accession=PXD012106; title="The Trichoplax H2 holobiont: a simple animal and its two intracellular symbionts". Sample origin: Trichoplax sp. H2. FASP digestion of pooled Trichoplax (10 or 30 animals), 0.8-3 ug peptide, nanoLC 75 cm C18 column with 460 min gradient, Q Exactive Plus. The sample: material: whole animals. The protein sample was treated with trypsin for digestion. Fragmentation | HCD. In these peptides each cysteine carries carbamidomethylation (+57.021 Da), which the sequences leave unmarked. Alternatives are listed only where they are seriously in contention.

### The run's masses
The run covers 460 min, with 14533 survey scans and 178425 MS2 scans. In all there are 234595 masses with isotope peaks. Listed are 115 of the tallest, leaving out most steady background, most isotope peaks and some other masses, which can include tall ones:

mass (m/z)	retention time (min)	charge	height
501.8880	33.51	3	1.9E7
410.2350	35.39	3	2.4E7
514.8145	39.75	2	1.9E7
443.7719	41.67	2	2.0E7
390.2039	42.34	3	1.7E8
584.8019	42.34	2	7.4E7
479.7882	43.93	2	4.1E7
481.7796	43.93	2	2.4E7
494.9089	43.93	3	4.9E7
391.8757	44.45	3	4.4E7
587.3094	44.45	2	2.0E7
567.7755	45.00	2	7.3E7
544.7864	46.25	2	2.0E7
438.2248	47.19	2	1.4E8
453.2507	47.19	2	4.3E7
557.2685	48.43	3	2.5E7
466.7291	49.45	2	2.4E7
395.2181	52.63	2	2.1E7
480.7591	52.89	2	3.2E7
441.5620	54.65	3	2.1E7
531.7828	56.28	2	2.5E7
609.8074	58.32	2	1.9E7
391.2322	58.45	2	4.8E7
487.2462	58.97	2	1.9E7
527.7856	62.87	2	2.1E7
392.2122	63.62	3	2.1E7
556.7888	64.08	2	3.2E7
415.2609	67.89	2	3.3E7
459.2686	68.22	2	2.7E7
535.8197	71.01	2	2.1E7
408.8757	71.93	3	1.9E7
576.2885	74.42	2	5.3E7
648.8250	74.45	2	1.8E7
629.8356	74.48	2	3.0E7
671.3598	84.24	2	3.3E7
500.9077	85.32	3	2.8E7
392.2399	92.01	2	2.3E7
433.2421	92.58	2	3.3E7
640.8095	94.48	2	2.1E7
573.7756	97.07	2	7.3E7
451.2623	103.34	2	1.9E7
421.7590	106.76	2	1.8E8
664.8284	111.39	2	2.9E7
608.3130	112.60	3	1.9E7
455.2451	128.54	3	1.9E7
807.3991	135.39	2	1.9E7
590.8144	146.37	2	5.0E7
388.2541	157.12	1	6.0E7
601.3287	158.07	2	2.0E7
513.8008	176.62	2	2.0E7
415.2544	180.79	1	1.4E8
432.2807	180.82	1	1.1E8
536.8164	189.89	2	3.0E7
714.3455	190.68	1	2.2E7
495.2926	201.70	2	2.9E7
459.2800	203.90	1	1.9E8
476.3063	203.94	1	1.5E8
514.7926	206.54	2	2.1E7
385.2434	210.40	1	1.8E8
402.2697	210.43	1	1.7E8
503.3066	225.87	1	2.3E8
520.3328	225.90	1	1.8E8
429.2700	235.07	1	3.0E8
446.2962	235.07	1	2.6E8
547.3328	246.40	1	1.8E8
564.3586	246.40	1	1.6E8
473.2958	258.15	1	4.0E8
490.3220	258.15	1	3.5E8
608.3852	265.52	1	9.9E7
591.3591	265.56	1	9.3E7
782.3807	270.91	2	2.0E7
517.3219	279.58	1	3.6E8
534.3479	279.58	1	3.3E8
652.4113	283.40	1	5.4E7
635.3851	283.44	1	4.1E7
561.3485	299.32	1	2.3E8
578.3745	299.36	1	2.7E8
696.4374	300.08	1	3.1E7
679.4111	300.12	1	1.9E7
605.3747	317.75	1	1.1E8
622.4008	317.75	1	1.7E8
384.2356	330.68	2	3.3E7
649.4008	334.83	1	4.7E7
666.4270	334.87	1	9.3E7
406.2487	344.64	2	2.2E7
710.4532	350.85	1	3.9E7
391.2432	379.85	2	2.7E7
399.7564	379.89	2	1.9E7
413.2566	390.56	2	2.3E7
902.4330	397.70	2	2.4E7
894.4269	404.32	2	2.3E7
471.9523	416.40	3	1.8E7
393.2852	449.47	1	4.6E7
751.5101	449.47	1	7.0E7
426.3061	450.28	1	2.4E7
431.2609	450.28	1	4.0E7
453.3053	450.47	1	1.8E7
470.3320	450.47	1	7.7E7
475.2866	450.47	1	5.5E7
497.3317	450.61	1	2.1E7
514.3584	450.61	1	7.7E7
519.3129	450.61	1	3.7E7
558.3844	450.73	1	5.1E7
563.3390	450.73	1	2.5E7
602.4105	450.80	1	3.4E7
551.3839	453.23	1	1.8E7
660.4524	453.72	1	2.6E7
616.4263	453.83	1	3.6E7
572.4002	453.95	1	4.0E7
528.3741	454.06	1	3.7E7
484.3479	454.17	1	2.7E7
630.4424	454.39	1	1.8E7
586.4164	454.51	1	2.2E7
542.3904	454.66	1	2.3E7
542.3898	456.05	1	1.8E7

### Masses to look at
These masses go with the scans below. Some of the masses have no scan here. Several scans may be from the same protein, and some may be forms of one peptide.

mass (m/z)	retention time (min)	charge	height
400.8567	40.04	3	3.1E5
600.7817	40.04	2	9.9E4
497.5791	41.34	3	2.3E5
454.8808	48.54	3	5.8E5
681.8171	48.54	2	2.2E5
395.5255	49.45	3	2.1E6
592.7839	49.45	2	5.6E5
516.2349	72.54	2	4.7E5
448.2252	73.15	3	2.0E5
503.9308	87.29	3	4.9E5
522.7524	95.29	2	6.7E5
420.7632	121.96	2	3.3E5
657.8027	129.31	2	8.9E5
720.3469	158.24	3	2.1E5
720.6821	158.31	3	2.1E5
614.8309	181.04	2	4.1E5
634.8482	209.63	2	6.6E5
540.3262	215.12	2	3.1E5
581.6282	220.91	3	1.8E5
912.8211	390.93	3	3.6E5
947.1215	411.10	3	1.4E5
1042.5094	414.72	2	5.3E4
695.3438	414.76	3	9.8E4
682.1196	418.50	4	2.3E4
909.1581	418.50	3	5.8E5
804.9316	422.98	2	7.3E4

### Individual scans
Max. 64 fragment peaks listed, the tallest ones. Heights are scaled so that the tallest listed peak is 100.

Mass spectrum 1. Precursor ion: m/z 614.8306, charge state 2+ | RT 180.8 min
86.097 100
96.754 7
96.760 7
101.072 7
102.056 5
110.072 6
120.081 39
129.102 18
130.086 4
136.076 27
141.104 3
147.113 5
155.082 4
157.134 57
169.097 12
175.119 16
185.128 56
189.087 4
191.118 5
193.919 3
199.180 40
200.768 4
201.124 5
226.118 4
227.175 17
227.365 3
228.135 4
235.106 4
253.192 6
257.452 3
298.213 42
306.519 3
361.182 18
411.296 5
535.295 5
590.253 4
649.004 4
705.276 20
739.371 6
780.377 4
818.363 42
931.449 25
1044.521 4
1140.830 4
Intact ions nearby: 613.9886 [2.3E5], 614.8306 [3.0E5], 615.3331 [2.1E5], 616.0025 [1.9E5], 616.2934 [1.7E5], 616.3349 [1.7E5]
Possible peptides:
* AILILDNDGER [99%]
Peak annotations: imm. L/I = 86.097, imm. E = 102.056, a2 = 157.134, y1 = 175.119, b2 = 185.128, internal IL-CO = 199.180, internal IL = 227.175, b3 = 298.213, y3 = 361.182, b4 = 411.296, y5 = 590.253, y6 = 705.276, y7 = 818.363, y8 = 931.449, y9 = 1044.521

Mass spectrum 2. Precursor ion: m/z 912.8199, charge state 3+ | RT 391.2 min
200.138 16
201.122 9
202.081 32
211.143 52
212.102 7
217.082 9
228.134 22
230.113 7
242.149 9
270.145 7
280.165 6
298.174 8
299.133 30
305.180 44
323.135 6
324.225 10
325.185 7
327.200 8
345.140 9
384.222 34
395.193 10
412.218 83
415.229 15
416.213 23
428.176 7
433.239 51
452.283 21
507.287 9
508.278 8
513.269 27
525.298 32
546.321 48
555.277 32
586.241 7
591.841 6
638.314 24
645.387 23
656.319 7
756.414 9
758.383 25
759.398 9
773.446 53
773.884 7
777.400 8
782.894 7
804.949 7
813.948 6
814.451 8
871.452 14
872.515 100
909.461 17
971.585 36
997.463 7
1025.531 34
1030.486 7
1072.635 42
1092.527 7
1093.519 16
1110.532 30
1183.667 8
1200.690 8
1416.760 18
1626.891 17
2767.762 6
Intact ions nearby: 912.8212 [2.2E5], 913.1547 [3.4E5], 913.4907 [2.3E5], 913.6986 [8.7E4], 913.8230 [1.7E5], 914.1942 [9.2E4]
Possible peptides:
* SNPLIQNDDLPLSEQTVVQVLQSAK [99%]
Peak annotations: y2-H2O = 200.138, y2-NH3 = 201.122, b2 = 202.081, internal PL = 211.143, internal NP = 212.102, internal SE = 217.082, internal VQ = 228.134, internal QT = 230.113, internal IQ = 242.149, internal PLS-H2O = 280.165, internal PLS = 298.174, b3 = 299.133, y3 = 305.180, internal PLI = 324.225, internal NPL = 325.185, internal VVQ = 327.200, internal SEQ = 345.140, a4 = 384.222, b4-NH3 = 395.193, b4 = 412.218, y4-H2O = 415.229, y4-NH3 = 416.213, y4 = 433.239, internal PLIQ = 452.283, b5-H2O = 507.287, b5-NH3 = 508.278, b5 = 525.298, y5 = 546.321, internal PLSEQ = 555.277, y11-H2O^2+ = 591.841, y6 = 645.387, internal PLSEQT = 656.319, y7-NH3 = 756.414, y7 = 773.446, y15-H2O^2+ = 804.949, y15^2+ = 813.948, y15^2+ iso1 = 814.451, y8 = 872.515, y9 = 971.585, b9 = 997.463, y10 = 1072.635, b10-H2O = 1092.527, b10-NH3 = 1093.519, b10 = 1110.532, y11-NH3 = 1183.667, y11 = 1200.690, y13 = 1416.760, y15 = 1626.891

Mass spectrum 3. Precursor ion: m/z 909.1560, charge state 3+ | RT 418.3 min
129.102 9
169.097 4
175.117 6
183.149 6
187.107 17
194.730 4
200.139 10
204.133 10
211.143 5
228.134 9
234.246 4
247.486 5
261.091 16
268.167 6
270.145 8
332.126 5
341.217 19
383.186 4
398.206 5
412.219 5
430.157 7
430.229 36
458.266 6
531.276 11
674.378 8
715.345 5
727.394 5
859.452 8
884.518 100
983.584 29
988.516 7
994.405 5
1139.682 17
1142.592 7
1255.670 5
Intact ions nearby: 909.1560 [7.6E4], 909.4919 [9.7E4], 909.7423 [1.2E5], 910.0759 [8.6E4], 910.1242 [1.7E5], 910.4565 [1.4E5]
Possible peptides:
* NLLSQGFDLPGIMEAGVVPIIIGSER [90%]
Peak annotations: y1 = 175.117, internal LP-CO = 183.149, a2 = 200.139, internal LP = 211.143, b2 = 228.134, internal ME = 261.091, internal LPG = 268.167, internal MEA = 332.126, b3 = 341.217, y6 = 674.378, y14-NH3^2+ = 727.394, y8 = 884.518, y9 = 983.584, b9 = 988.516, y11 = 1139.682, b11 = 1142.592, b12 = 1255.670

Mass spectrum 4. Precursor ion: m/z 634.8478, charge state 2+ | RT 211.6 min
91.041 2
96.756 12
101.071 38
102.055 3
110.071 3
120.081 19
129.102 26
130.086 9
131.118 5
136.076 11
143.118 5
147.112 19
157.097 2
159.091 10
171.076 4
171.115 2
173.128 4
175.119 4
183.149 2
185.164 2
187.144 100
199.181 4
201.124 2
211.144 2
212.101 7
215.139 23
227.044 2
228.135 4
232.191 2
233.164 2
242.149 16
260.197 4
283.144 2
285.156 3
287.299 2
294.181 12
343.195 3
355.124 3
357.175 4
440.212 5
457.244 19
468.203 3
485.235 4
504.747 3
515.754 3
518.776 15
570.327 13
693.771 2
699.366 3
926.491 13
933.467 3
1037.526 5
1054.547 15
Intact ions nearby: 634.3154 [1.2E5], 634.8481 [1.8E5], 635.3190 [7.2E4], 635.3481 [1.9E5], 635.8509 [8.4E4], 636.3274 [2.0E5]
Possible peptides:
* TLQENIIYFK [99%]
Peak annotations: imm. Q = 101.071, imm. E = 102.055, imm. F = 120.081, y1-H2O = 129.102, y1-NH3 = 130.086, imm. Y = 136.076, y1 = 147.112, a2 = 187.144, b2 = 215.139, internal NI = 228.135, internal LQ = 242.149, y2 = 294.181, b3 = 343.195, internal ENI = 357.175, y3-NH3 = 440.212, y3 = 457.244, internal LQEN = 485.235, y8-H2O^2+ = 518.776, y4 = 570.327, b6 = 699.366, y7 = 926.491, y8-NH3 = 1037.526, y8 = 1054.547

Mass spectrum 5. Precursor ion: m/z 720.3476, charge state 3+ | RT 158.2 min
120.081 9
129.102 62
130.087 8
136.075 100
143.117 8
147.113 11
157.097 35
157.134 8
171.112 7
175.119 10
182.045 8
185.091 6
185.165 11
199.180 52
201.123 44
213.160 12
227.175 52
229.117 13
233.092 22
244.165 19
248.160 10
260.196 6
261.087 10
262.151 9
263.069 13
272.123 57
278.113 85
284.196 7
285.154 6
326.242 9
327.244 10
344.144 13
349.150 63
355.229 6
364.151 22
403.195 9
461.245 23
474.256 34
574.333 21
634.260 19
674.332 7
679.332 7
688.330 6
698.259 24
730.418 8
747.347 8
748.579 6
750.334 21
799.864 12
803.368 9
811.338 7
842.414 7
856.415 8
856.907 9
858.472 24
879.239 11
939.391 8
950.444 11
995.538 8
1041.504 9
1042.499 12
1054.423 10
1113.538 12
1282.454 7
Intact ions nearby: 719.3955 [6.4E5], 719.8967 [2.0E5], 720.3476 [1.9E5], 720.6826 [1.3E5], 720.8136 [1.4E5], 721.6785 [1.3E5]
Possible peptides:
* YNAVIVNDDCHGAGVIGATGR [99%]
Peak annotations: imm. Y = 136.075, y1 = 175.119, b2-NH3 = 261.087, b2 = 278.113, internal AVI = 284.196, internal NAV = 285.154, b3 = 349.150, y5 = 461.245, y6 = 574.333, y8 = 730.418, y15^2+ = 750.334, y16^2+ = 799.864, y17^2+ = 856.415, y10 = 858.472, y11 = 995.538
Another precursor seems to contribute: DLDM[Oxidation]FEAEPETK (2+, m/z 720.81): y1 = 147.113, b2 = 229.117, y2 = 248.160, b3 = 344.144, y4 = 474.256, y6 = 674.332, y8 = 950.444

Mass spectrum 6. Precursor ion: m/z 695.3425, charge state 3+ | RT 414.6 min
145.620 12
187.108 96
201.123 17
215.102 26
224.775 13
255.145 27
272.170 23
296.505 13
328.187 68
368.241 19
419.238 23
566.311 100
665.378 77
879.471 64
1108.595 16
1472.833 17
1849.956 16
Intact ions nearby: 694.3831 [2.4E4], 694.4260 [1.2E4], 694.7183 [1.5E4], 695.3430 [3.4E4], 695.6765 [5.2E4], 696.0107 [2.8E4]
Possible peptides:
* DVLMQDFQDIDVVFFPR [90%]
Peak annotations: a2 = 187.108, b2 = 215.102, y2-NH3 = 255.145, y2 = 272.170, b3 = 328.187, y3 = 419.238, y4 = 566.311, y5 = 665.378, y7 = 879.471

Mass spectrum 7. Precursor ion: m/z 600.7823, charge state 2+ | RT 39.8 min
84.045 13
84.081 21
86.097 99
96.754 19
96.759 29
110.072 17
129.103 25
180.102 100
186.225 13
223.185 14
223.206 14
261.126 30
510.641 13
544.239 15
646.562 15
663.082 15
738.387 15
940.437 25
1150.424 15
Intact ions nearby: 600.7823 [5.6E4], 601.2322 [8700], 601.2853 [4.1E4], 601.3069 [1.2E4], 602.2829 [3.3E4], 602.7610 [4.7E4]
Possible peptides:
* IM[Oxidation]SDEPEHVK [90%]
Peak annotations: imm. E-H2O = 84.045, imm. K-NH3 = 84.081, imm. L/I = 86.097, imm. H = 110.072, y1-H2O = 129.103, b2 = 261.126, y9^2+ = 544.239, y6 = 738.387, y8 = 940.437

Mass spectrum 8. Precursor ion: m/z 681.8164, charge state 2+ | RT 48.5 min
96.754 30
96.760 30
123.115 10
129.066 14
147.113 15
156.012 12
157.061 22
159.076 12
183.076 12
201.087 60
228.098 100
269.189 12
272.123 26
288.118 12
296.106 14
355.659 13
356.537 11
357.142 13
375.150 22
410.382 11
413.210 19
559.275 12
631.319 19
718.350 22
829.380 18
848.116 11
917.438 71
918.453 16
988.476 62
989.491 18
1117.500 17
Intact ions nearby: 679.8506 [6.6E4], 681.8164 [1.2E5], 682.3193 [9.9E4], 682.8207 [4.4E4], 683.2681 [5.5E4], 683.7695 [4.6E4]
Possible peptides:
* SSAEAAQSAFHEK [99%]
Peak annotations: y1 = 147.113, b2-H2O = 157.061, internal SA = 159.076, internal AE-H2O = 183.076, internal AE = 201.087, b3-H2O = 228.098, internal AEA = 272.123, internal SAE = 288.118, b4-H2O = 357.142, b4 = 375.150, y3 = 413.210, y10^2+ = 559.275, y5 = 631.319, y6 = 718.350, y7-NH3 = 829.380, y8 = 917.438, y9 = 988.476

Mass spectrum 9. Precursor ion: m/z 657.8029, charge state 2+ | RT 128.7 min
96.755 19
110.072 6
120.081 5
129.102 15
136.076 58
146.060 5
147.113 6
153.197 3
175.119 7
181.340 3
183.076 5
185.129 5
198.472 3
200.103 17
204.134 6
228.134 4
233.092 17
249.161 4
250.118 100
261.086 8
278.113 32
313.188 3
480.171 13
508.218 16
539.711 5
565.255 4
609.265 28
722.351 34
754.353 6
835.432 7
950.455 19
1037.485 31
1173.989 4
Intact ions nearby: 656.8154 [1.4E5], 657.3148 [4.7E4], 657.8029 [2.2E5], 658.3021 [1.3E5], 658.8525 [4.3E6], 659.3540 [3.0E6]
Possible peptides:
* NYSDIITGSCGK [99%]
Peak annotations: y1-H2O = 129.102, imm. Y = 136.076, y1 = 147.113, y2 = 204.134, a2 = 250.118, b2-NH3 = 261.086, b2 = 278.113, b4 = 480.171, y5 = 508.218, y6 = 609.265, y7 = 722.351, y8 = 835.432, y9 = 950.455, y10 = 1037.485

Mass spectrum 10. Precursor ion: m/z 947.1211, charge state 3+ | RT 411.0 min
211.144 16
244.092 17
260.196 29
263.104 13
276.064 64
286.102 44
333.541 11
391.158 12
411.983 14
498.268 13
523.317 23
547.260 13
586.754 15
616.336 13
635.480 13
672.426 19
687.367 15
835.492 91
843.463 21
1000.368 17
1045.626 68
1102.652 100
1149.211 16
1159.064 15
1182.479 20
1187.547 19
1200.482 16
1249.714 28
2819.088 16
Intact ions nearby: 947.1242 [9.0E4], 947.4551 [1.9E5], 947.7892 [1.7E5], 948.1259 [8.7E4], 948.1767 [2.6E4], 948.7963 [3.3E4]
Possible peptides:
* DCTEEDLHSLFDQFGPIYELAVIK [90%]
Peak annotations: internal PI = 211.144, internal DQ = 244.092, y2 = 260.196, internal FD = 263.104, b2 = 276.064, internal FDQ = 391.158, y9^2+ = 523.317, internal PIYEL = 616.336, y6 = 672.426, internal PIYELA = 687.367, y7 = 835.492, b8 = 1000.368, y9 = 1045.626, y10 = 1102.652, b10-H2O = 1182.479, b10 = 1200.482, y11 = 1249.714

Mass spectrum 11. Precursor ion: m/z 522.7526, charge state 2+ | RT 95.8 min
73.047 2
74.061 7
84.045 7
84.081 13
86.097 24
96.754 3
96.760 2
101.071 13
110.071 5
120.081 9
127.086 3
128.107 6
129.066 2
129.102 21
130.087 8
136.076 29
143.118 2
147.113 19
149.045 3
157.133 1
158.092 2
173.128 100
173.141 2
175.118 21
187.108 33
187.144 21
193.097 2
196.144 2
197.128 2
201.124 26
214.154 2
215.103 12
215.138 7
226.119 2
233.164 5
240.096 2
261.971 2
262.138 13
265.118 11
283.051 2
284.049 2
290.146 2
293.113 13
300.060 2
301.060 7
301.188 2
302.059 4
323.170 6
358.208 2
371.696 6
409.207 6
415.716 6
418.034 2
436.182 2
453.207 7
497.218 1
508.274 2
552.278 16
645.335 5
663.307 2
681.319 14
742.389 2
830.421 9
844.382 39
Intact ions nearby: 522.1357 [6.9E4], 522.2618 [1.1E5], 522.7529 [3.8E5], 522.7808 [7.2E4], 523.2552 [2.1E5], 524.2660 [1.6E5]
Possible peptides:
* TVYEVYDR [99%]
Peak annotations: a1 = 74.061, imm. E-H2O = 84.045, imm. Y = 136.076, y1-NH3 = 158.092, a2 = 173.128, y1 = 175.118, b2 = 201.124, internal YE-CO = 265.118, y2 = 290.146, internal YE = 293.113, y3-NH3 = 436.182, y3 = 453.207, y4 = 552.278, y5-H2O = 663.307, y5 = 681.319, y6 = 844.382

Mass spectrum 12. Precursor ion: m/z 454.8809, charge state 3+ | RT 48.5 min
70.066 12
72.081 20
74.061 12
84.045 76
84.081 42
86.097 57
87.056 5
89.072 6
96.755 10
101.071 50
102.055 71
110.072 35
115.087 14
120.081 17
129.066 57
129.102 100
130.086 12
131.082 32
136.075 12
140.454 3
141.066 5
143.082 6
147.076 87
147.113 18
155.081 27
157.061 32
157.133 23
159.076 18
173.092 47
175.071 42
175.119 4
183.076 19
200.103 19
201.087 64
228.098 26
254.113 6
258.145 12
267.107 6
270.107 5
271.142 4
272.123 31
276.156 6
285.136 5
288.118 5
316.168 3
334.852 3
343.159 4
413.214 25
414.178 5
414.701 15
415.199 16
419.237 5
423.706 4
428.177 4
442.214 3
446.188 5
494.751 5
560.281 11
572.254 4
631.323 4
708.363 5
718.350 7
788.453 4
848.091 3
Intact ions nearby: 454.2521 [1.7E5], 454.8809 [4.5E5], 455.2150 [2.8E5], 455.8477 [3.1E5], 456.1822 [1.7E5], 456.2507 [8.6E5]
The same neutral mass as scan 8, at another charge and at about the same time. Recurring here: scan 8's y1, y3, y5 and y6.
Possible peptides:
* SSAEAAQSAFHEK [99%]
Peak annotations: y1^2+ = 74.061, imm. E-H2O = 84.045, imm. K-NH3 = 84.081, imm. Q = 101.071, imm. E = 102.055, imm. H = 110.072, imm. F = 120.081, y1-H2O = 129.102, y1-NH3 = 130.086, a2 = 147.076, y1 = 147.113, b2-H2O = 157.061, b2 = 175.071, b3-H2O = 228.098, internal AEA-H2O = 254.113, y2-H2O = 258.145, internal SAE-H2O = 270.107, internal AAQ = 271.142, internal AEA = 272.123, y2 = 276.156, internal SAE = 288.118, y5^2+ = 316.168, internal AEAA = 343.159, y3 = 413.214, internal FHE = 414.178, y7-H2O^2+ = 414.701, y7-NH3^2+ = 415.199, y7^2+ = 423.706, b5-H2O = 428.177, b5 = 446.188, y9^2+ = 494.751, y4 = 560.281, y5 = 631.323, y6 = 718.350

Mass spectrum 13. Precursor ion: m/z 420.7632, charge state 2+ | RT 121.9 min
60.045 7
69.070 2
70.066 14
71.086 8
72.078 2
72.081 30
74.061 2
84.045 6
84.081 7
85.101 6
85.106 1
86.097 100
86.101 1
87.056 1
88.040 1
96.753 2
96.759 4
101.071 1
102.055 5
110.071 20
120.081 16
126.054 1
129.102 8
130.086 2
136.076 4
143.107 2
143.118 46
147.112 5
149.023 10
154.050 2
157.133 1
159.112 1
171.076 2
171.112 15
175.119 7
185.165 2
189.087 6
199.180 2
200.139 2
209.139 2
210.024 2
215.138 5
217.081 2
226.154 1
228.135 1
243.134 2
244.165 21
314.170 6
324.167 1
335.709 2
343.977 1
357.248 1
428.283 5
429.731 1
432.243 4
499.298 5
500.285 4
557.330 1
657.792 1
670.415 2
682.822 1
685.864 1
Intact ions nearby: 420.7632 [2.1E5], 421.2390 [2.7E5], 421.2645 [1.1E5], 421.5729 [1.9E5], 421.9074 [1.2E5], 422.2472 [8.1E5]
Possible peptides:
* AVIEALPK [99%]
Peak annotations: imm. P = 70.066, imm. V = 72.081, imm. E-H2O = 84.045, imm. K-NH3 = 84.081, imm. L/I = 86.097, imm. E = 102.055, y1-H2O = 129.102, y1-NH3 = 130.086, a2 = 143.118, y1 = 147.112, b2 = 171.112, internal IE-CO = 215.138, y2-H2O = 226.154, internal IE = 243.134, y2 = 244.165, internal IEA = 314.170, y6^2+ = 335.709, y3 = 357.248, y4 = 428.283, y5 = 557.330, y6 = 670.415

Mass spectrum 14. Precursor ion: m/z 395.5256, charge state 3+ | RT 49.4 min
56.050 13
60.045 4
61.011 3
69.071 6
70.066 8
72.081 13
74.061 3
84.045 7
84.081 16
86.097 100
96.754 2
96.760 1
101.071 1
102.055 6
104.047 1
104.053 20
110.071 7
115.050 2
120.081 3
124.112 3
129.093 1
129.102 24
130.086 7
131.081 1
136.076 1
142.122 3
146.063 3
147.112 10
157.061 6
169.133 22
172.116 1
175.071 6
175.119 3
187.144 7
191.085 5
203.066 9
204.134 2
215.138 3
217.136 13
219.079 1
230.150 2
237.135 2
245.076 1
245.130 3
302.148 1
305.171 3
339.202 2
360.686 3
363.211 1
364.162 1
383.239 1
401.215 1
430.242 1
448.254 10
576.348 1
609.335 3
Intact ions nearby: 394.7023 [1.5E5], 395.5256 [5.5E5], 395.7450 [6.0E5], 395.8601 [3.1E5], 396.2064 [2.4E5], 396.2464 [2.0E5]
Possible peptides:
* IMSDEPEHVK [90%]
Peak annotations: imm. S = 60.045, imm. P = 70.066, imm. V = 72.081, y1^2+ = 74.061, imm. E-H2O = 84.045, imm. K-NH3 = 84.081, imm. L/I = 86.097, imm. E = 102.055, imm. M = 104.053, imm. H = 110.071, y1-H2O = 129.102, y1-NH3 = 130.086, y1 = 147.112, internal SD-CO = 175.071, internal MS-CO = 191.085, internal SD = 203.066, a2 = 217.136, internal MS = 219.079, internal HV = 237.135, internal DE = 245.076, b2 = 245.130, y5^2+ = 305.171, y6-H2O^2+ = 360.686, internal PEH = 364.162, y3 = 383.239, y5 = 609.335

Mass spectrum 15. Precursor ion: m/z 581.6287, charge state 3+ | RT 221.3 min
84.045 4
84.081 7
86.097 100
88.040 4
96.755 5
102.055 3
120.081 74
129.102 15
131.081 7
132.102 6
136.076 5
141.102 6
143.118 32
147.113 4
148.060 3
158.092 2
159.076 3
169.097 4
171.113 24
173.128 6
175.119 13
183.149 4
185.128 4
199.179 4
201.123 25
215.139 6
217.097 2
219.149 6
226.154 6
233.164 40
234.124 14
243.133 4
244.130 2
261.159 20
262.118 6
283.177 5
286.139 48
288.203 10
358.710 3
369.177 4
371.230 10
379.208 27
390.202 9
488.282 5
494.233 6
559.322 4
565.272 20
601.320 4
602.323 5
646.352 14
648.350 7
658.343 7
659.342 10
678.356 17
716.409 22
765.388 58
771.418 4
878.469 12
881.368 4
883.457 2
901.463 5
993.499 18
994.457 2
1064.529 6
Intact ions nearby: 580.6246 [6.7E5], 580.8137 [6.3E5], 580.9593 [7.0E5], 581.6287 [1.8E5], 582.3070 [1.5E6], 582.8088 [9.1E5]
Possible peptides: unidentified
Seems to contain ions of: VADISLADFGR (2+, m/z 582.31): b2 = 171.113, y1 = 175.119, b3 = 286.139, y3 = 379.208, y4 = 494.233, y5 = 565.272, y6 = 678.356, y7 = 765.388, y8 = 878.469, y9 = 993.499

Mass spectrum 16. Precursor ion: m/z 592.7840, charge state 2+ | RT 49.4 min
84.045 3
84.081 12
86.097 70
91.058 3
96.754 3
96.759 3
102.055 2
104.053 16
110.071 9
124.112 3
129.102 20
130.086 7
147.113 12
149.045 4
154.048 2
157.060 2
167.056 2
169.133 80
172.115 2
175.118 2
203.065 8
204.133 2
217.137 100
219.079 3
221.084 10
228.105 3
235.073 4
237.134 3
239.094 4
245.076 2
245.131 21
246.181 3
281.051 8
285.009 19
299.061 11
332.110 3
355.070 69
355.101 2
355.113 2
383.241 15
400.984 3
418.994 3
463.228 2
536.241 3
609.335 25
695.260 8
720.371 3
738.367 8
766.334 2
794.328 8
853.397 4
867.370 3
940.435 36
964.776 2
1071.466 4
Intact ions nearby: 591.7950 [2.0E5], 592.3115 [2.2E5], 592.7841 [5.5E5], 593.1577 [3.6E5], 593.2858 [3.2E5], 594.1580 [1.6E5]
The same neutral mass as scan 14, in a different charge state and at about the same time. The peaks in common include that scan's b2, y1, y3 and y5.
Possible peptides:
* IMSDEPEHVK [99%]
Peak annotations: imm. E-H2O = 84.045, imm. K-NH3 = 84.081, imm. L/I = 86.097, imm. E = 102.055, imm. M = 104.053, imm. H = 110.071, y1-H2O = 129.102, y1-NH3 = 130.086, y1 = 147.113, internal SD = 203.065, a2 = 217.137, internal MS = 219.079, internal HV = 237.134, internal DE = 245.076, b2 = 245.131, y2 = 246.181, internal SDE = 332.110, y3 = 383.241, internal PEHV = 463.228, y9^2+ = 536.241, y5 = 609.335, y6-H2O = 720.371, y6 = 738.367, y7 = 853.397, y8 = 940.435, y9 = 1071.466

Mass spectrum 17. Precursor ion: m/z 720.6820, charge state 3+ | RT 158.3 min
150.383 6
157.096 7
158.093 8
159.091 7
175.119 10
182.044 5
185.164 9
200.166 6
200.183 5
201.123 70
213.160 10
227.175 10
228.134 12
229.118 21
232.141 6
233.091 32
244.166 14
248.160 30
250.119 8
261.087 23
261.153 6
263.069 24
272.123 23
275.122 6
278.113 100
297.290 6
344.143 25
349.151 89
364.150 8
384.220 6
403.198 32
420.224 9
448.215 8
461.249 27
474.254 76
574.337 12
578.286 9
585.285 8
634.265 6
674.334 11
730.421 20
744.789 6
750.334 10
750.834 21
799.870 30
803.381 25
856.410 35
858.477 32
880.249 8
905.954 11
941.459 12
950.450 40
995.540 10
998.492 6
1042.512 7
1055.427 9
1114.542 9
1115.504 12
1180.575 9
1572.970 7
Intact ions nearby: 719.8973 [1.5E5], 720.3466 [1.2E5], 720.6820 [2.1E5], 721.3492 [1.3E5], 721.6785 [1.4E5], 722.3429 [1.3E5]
Possible peptides:
* YNAVIVNDDCHGAGVIGATGR picked at isotope +1 [99%]
Peak annotations: internal GV = 157.096, y1-NH3 = 158.093, y1 = 175.119, internal VI-CO = 185.164, internal VI = 213.160, internal AGV = 228.134, y2 = 232.141, a2 = 250.119, b2-NH3 = 261.087, b2 = 278.113, b3 = 349.151, a4 = 420.224, b4 = 448.215, y5 = 461.249, y6 = 574.337, y12^2+ = 578.286, y8 = 730.421, y15^2+ = 750.334, y15^2+ iso1 = 750.834, y16^2+ = 799.870, y17^2+ = 856.410, y10 = 858.477, y18^2+ = 905.954, y19^2+ = 941.459, y11 = 995.540, y20^2+ = 998.492

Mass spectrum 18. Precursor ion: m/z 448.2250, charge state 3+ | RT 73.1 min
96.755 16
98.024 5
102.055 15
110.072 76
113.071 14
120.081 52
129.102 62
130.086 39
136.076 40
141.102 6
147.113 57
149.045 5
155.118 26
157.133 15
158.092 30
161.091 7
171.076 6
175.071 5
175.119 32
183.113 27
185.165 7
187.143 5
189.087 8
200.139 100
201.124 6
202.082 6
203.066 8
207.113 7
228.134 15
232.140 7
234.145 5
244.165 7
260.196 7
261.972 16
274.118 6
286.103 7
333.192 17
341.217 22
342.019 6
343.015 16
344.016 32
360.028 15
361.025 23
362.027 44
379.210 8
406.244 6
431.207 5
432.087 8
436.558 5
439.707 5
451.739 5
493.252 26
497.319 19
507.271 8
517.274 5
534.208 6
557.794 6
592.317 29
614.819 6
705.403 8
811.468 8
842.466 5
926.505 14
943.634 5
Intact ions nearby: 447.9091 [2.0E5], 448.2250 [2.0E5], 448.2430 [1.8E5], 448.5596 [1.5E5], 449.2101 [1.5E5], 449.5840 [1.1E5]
Possible peptides:
* NASNNHIVNFGR [99%]
Peak annotations: imm. H = 110.072, imm. F = 120.081, a2 = 158.092, y1 = 175.119, y2 = 232.140, y3 = 379.210, y4 = 493.252, y5 = 592.317, y11^2+ = 614.819, y6 = 705.403, y7 = 842.466

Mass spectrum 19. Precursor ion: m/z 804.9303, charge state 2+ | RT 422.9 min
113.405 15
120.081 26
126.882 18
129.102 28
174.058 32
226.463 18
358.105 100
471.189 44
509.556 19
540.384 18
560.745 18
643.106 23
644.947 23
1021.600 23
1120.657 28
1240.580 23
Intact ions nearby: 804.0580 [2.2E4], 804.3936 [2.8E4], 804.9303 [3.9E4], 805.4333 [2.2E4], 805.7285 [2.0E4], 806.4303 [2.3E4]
Possible peptides:
* [Acetyl]-MDSIVLDVTLYAVK [60%]
Peak annotations: y1-H2O = 129.102, b1 = 174.058, b3-H2O = 358.105, b4-H2O = 471.189, y9 = 1021.600, y10 = 1120.657

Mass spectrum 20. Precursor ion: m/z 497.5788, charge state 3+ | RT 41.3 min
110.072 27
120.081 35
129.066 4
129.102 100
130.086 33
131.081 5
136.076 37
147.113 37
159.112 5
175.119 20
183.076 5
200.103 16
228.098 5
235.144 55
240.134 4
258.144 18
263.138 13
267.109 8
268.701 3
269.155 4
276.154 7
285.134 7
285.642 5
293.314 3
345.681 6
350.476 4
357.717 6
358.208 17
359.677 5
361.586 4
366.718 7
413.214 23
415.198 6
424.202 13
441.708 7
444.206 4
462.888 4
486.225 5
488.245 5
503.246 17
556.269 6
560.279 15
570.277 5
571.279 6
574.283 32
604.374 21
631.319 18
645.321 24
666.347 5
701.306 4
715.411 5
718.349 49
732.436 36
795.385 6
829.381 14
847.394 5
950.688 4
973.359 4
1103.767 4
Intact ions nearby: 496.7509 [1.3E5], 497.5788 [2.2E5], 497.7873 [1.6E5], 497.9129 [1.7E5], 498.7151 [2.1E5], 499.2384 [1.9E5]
Relative to scan 12, the neutral mass is about 128.09 Da heavier. Recurring here: scan 12's y1, y2, y3, y4, y5 and y6. Moved by the same mass: scan 12's b5 to 574.283 (b6 here).
Possible peptides:
* KSSAEAAQSAFHEK [99%]
Peak annotations: imm. H = 110.072, imm. F = 120.081, y1-H2O = 129.102, y1-NH3 = 130.086, y1 = 147.113, internal AQ = 200.103, y2-H2O = 258.144, internal HE = 267.109, y2 = 276.154, internal FH = 285.134, y6^2+ = 359.677, y3 = 413.214, y7-NH3^2+ = 415.198, b5-NH3 = 486.225, b5 = 503.246, b6-H2O = 556.269, y4 = 560.279, b6 = 574.283, y5 = 631.319, b7 = 645.321, y6 = 718.349, y7-NH3 = 829.381

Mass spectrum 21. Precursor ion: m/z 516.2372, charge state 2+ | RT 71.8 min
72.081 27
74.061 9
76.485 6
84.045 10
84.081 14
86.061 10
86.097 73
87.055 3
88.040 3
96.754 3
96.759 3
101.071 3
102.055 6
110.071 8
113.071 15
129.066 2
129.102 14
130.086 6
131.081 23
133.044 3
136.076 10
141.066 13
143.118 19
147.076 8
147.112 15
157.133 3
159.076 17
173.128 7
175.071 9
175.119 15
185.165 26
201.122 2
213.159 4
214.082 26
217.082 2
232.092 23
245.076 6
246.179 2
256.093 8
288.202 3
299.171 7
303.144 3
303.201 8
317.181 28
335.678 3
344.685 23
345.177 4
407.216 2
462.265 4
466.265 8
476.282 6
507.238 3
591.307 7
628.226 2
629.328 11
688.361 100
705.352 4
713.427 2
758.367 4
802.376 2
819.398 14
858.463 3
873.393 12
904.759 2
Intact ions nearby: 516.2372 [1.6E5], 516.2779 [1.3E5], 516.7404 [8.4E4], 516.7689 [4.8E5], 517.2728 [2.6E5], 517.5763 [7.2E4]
Possible peptides:
* GTDEYYGVK [99%]
Peak annotations: imm. V = 72.081, imm. T = 74.061, imm. E-H2O = 84.045, imm. K-NH3 = 84.081, imm. D = 88.040, imm. E = 102.055, y1-H2O = 129.102, y1-NH3 = 130.086, a2 = 131.081, imm. Y = 136.076, b2-H2O = 141.066, y1 = 147.112, b2 = 159.076, y2 = 246.179, b3-H2O = 256.093, y3 = 303.201, y4 = 466.265, y5 = 629.328, y6 = 758.367, y7 = 873.393
Another precursor seems to contribute: SSGIPETSVR (2+, m/z 516.77): b2 = 175.071, y1 = 175.119, b3 = 232.092, b4 = 345.177, y4 = 462.265, y5 = 591.307, y6 = 688.361, y8 = 858.463

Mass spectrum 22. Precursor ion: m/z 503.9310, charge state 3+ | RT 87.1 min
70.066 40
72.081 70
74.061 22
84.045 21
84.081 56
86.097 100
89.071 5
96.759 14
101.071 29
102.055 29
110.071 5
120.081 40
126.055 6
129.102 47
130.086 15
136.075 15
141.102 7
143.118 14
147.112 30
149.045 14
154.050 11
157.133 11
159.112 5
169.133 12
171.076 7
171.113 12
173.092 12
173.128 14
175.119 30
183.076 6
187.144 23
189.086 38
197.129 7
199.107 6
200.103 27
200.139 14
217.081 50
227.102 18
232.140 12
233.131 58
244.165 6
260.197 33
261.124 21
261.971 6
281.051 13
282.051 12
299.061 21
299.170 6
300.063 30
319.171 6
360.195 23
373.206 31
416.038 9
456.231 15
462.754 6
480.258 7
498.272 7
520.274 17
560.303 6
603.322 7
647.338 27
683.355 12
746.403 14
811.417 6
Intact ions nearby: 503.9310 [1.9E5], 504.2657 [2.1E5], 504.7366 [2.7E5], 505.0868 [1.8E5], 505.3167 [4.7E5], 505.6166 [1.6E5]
Possible peptides:
* SEAQVAIQNLHGSR [99%]
Peak annotations: imm. V = 72.081, imm. E-H2O = 84.045, imm. L/I = 86.097, imm. Q = 101.071, imm. E = 102.055, imm. H = 110.071, y1 = 175.119, a2 = 189.086, b2 = 217.081, internal AQV = 299.170, y3 = 319.171, y4 = 456.231, y8^2+ = 462.754, y9^2+ = 498.272, y11-NH3^2+ = 603.322, y6 = 683.355, y7 = 811.417

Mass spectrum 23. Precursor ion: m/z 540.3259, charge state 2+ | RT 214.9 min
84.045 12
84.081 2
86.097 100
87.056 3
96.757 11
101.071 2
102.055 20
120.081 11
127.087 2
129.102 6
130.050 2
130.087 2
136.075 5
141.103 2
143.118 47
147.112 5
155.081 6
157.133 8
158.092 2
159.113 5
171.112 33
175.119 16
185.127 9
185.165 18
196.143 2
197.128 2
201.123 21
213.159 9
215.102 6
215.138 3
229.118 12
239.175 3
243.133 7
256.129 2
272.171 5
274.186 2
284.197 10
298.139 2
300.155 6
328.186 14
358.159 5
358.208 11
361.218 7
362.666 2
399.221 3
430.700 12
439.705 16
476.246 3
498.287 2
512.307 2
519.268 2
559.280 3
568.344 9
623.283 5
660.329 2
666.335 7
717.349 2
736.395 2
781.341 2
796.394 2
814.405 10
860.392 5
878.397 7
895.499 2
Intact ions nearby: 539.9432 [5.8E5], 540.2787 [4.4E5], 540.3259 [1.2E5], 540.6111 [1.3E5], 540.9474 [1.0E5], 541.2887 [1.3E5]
Possible peptides:
* LALDVPIPNK [90%]
Peak annotations: imm. K-NH3 = 84.081, imm. L/I = 86.097, imm. N = 87.056, y1-H2O = 129.102, y1-NH3 = 130.087, y1 = 147.112, a2 = 157.133, b2 = 185.127, internal ALD = 300.155, internal LDV = 328.186, y3 = 358.208, internal ALDV = 399.221, b5 = 512.307, y5 = 568.344
Another precursor seems to contribute: AVLVDLEPGTM[Oxidation]DSVR (3+, m/z 539.94): b2 = 171.112, y1 = 175.119, y2 = 274.186, b3 = 284.197, y3 = 361.218, y4 = 476.246, b5 = 498.287, y5 = 623.283, y8 = 878.397

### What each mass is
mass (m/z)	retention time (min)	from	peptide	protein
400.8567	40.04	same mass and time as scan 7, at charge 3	IM[Oxidation]SDEPEHVK	Aminotransferase class I/classII large domain-containing protein (B3S310)
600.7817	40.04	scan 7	IM[Oxidation]SDEPEHVK	Aminotransferase class I/classII large domain-containing protein (B3S310)
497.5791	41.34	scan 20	KSSAEAAQSAFHEK	RRM domain-containing protein (B3S7S4)
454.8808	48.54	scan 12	SSAEAAQSAFHEK	RRM domain-containing protein (B3S7S4)
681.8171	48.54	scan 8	SSAEAAQSAFHEK	RRM domain-containing protein (B3S7S4)
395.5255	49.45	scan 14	IMSDEPEHVK	Aminotransferase class I/classII large domain-containing protein (B3S310)
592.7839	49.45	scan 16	IMSDEPEHVK	Aminotransferase class I/classII large domain-containing protein (B3S310)
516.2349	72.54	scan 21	GTDEYYGVK	Aminotransferase class I/classII large domain-containing protein (B3S310)
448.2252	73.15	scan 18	NASNNHIVNFGR	RRM domain-containing protein (B3S7S4)
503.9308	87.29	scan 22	SEAQVAIQNLHGSR	RRM domain-containing protein (B3S7S4)
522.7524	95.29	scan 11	TVYEVYDR	Aminotransferase class I/classII large domain-containing protein (B3S310)
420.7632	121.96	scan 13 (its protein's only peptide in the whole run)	AVIEALPK	rRNA-processing protein EBP2 (B3S1N8) (rests on one peptide)
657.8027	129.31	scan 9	NYSDIITGSCGK	Aminotransferase class I/classII large domain-containing protein (B3S310)
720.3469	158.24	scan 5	YNAVIVNDDCHGAGVIGATGR	Aminotransferase class I/classII large domain-containing protein (B3S310)
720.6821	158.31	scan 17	YNAVIVNDDCHGAGVIGATGR picked at isotope +1	Aminotransferase class I/classII large domain-containing protein (B3S310)
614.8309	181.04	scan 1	AILILDNDGER	Coatomer subunit zeta (B3S8Q3)
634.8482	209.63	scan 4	TLQENIIYFK	Aminotransferase class I/classII large domain-containing protein (B3S310)
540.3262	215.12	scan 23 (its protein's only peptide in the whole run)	LALDVPIPNK	N-acetyltransferase domain-containing protein (B3SCX7) (rests on one peptide)
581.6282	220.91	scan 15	unknown	-
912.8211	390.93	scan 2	SNPLIQNDDLPLSEQTVVQVLQSAK	Coatomer subunit zeta (B3S8Q3)
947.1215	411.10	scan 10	DCTEEDLHSLFDQFGPIYELAVIK	RRM domain-containing protein (B3S7S4)
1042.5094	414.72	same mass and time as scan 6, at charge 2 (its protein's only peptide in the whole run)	DVLMQDFQDIDVVFFPR	PIPK domain-containing protein (B3RI05) (rests on one peptide)
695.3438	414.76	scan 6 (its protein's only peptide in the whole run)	DVLMQDFQDIDVVFFPR	PIPK domain-containing protein (B3RI05) (rests on one peptide)
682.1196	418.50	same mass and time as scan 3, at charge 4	NLLSQGFDLPGIMEAGVVPIIIGSER	Aminotransferase class I/classII large domain-containing protein (B3S310)
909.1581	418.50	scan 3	NLLSQGFDLPGIMEAGVVPIIIGSER	Aminotransferase class I/classII large domain-containing protein (B3S310)
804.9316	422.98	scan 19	[Acetyl]-MDSIVLDVTLYAVK (uncertain)	Coatomer subunit zeta (B3S8Q3), if the peptide is right

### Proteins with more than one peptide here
- Scans 1 and 2: 2 peptides of Coatomer subunit zeta (TRIADDRAFT_63405, B3S8Q3, Trichoplax adhaerens). These scans cover residues 15-25 and 150-174 of its 183 residues. Scan 19 may belong here too.
- Scans 3, 4, 5, 7, 9, 11, 14, 16, 17 and 21: 7 peptides of Aminotransferase class I/classII large domain-containing protein (TRIADDRAFT_58555, B3S310, Trichoplax adhaerens). These scans cover residues 8-49, 96-115 and 117-150 of its 234 residues.
- Scans 8, 10, 12, 18, 20 and 22: 5 peptides of RRM domain-containing protein (TRIADDRAFT_60275, B3S7S4, Trichoplax adhaerens). These scans cover residues 45-68, 86-99, 173-186 and 214-225 of its 456 residues.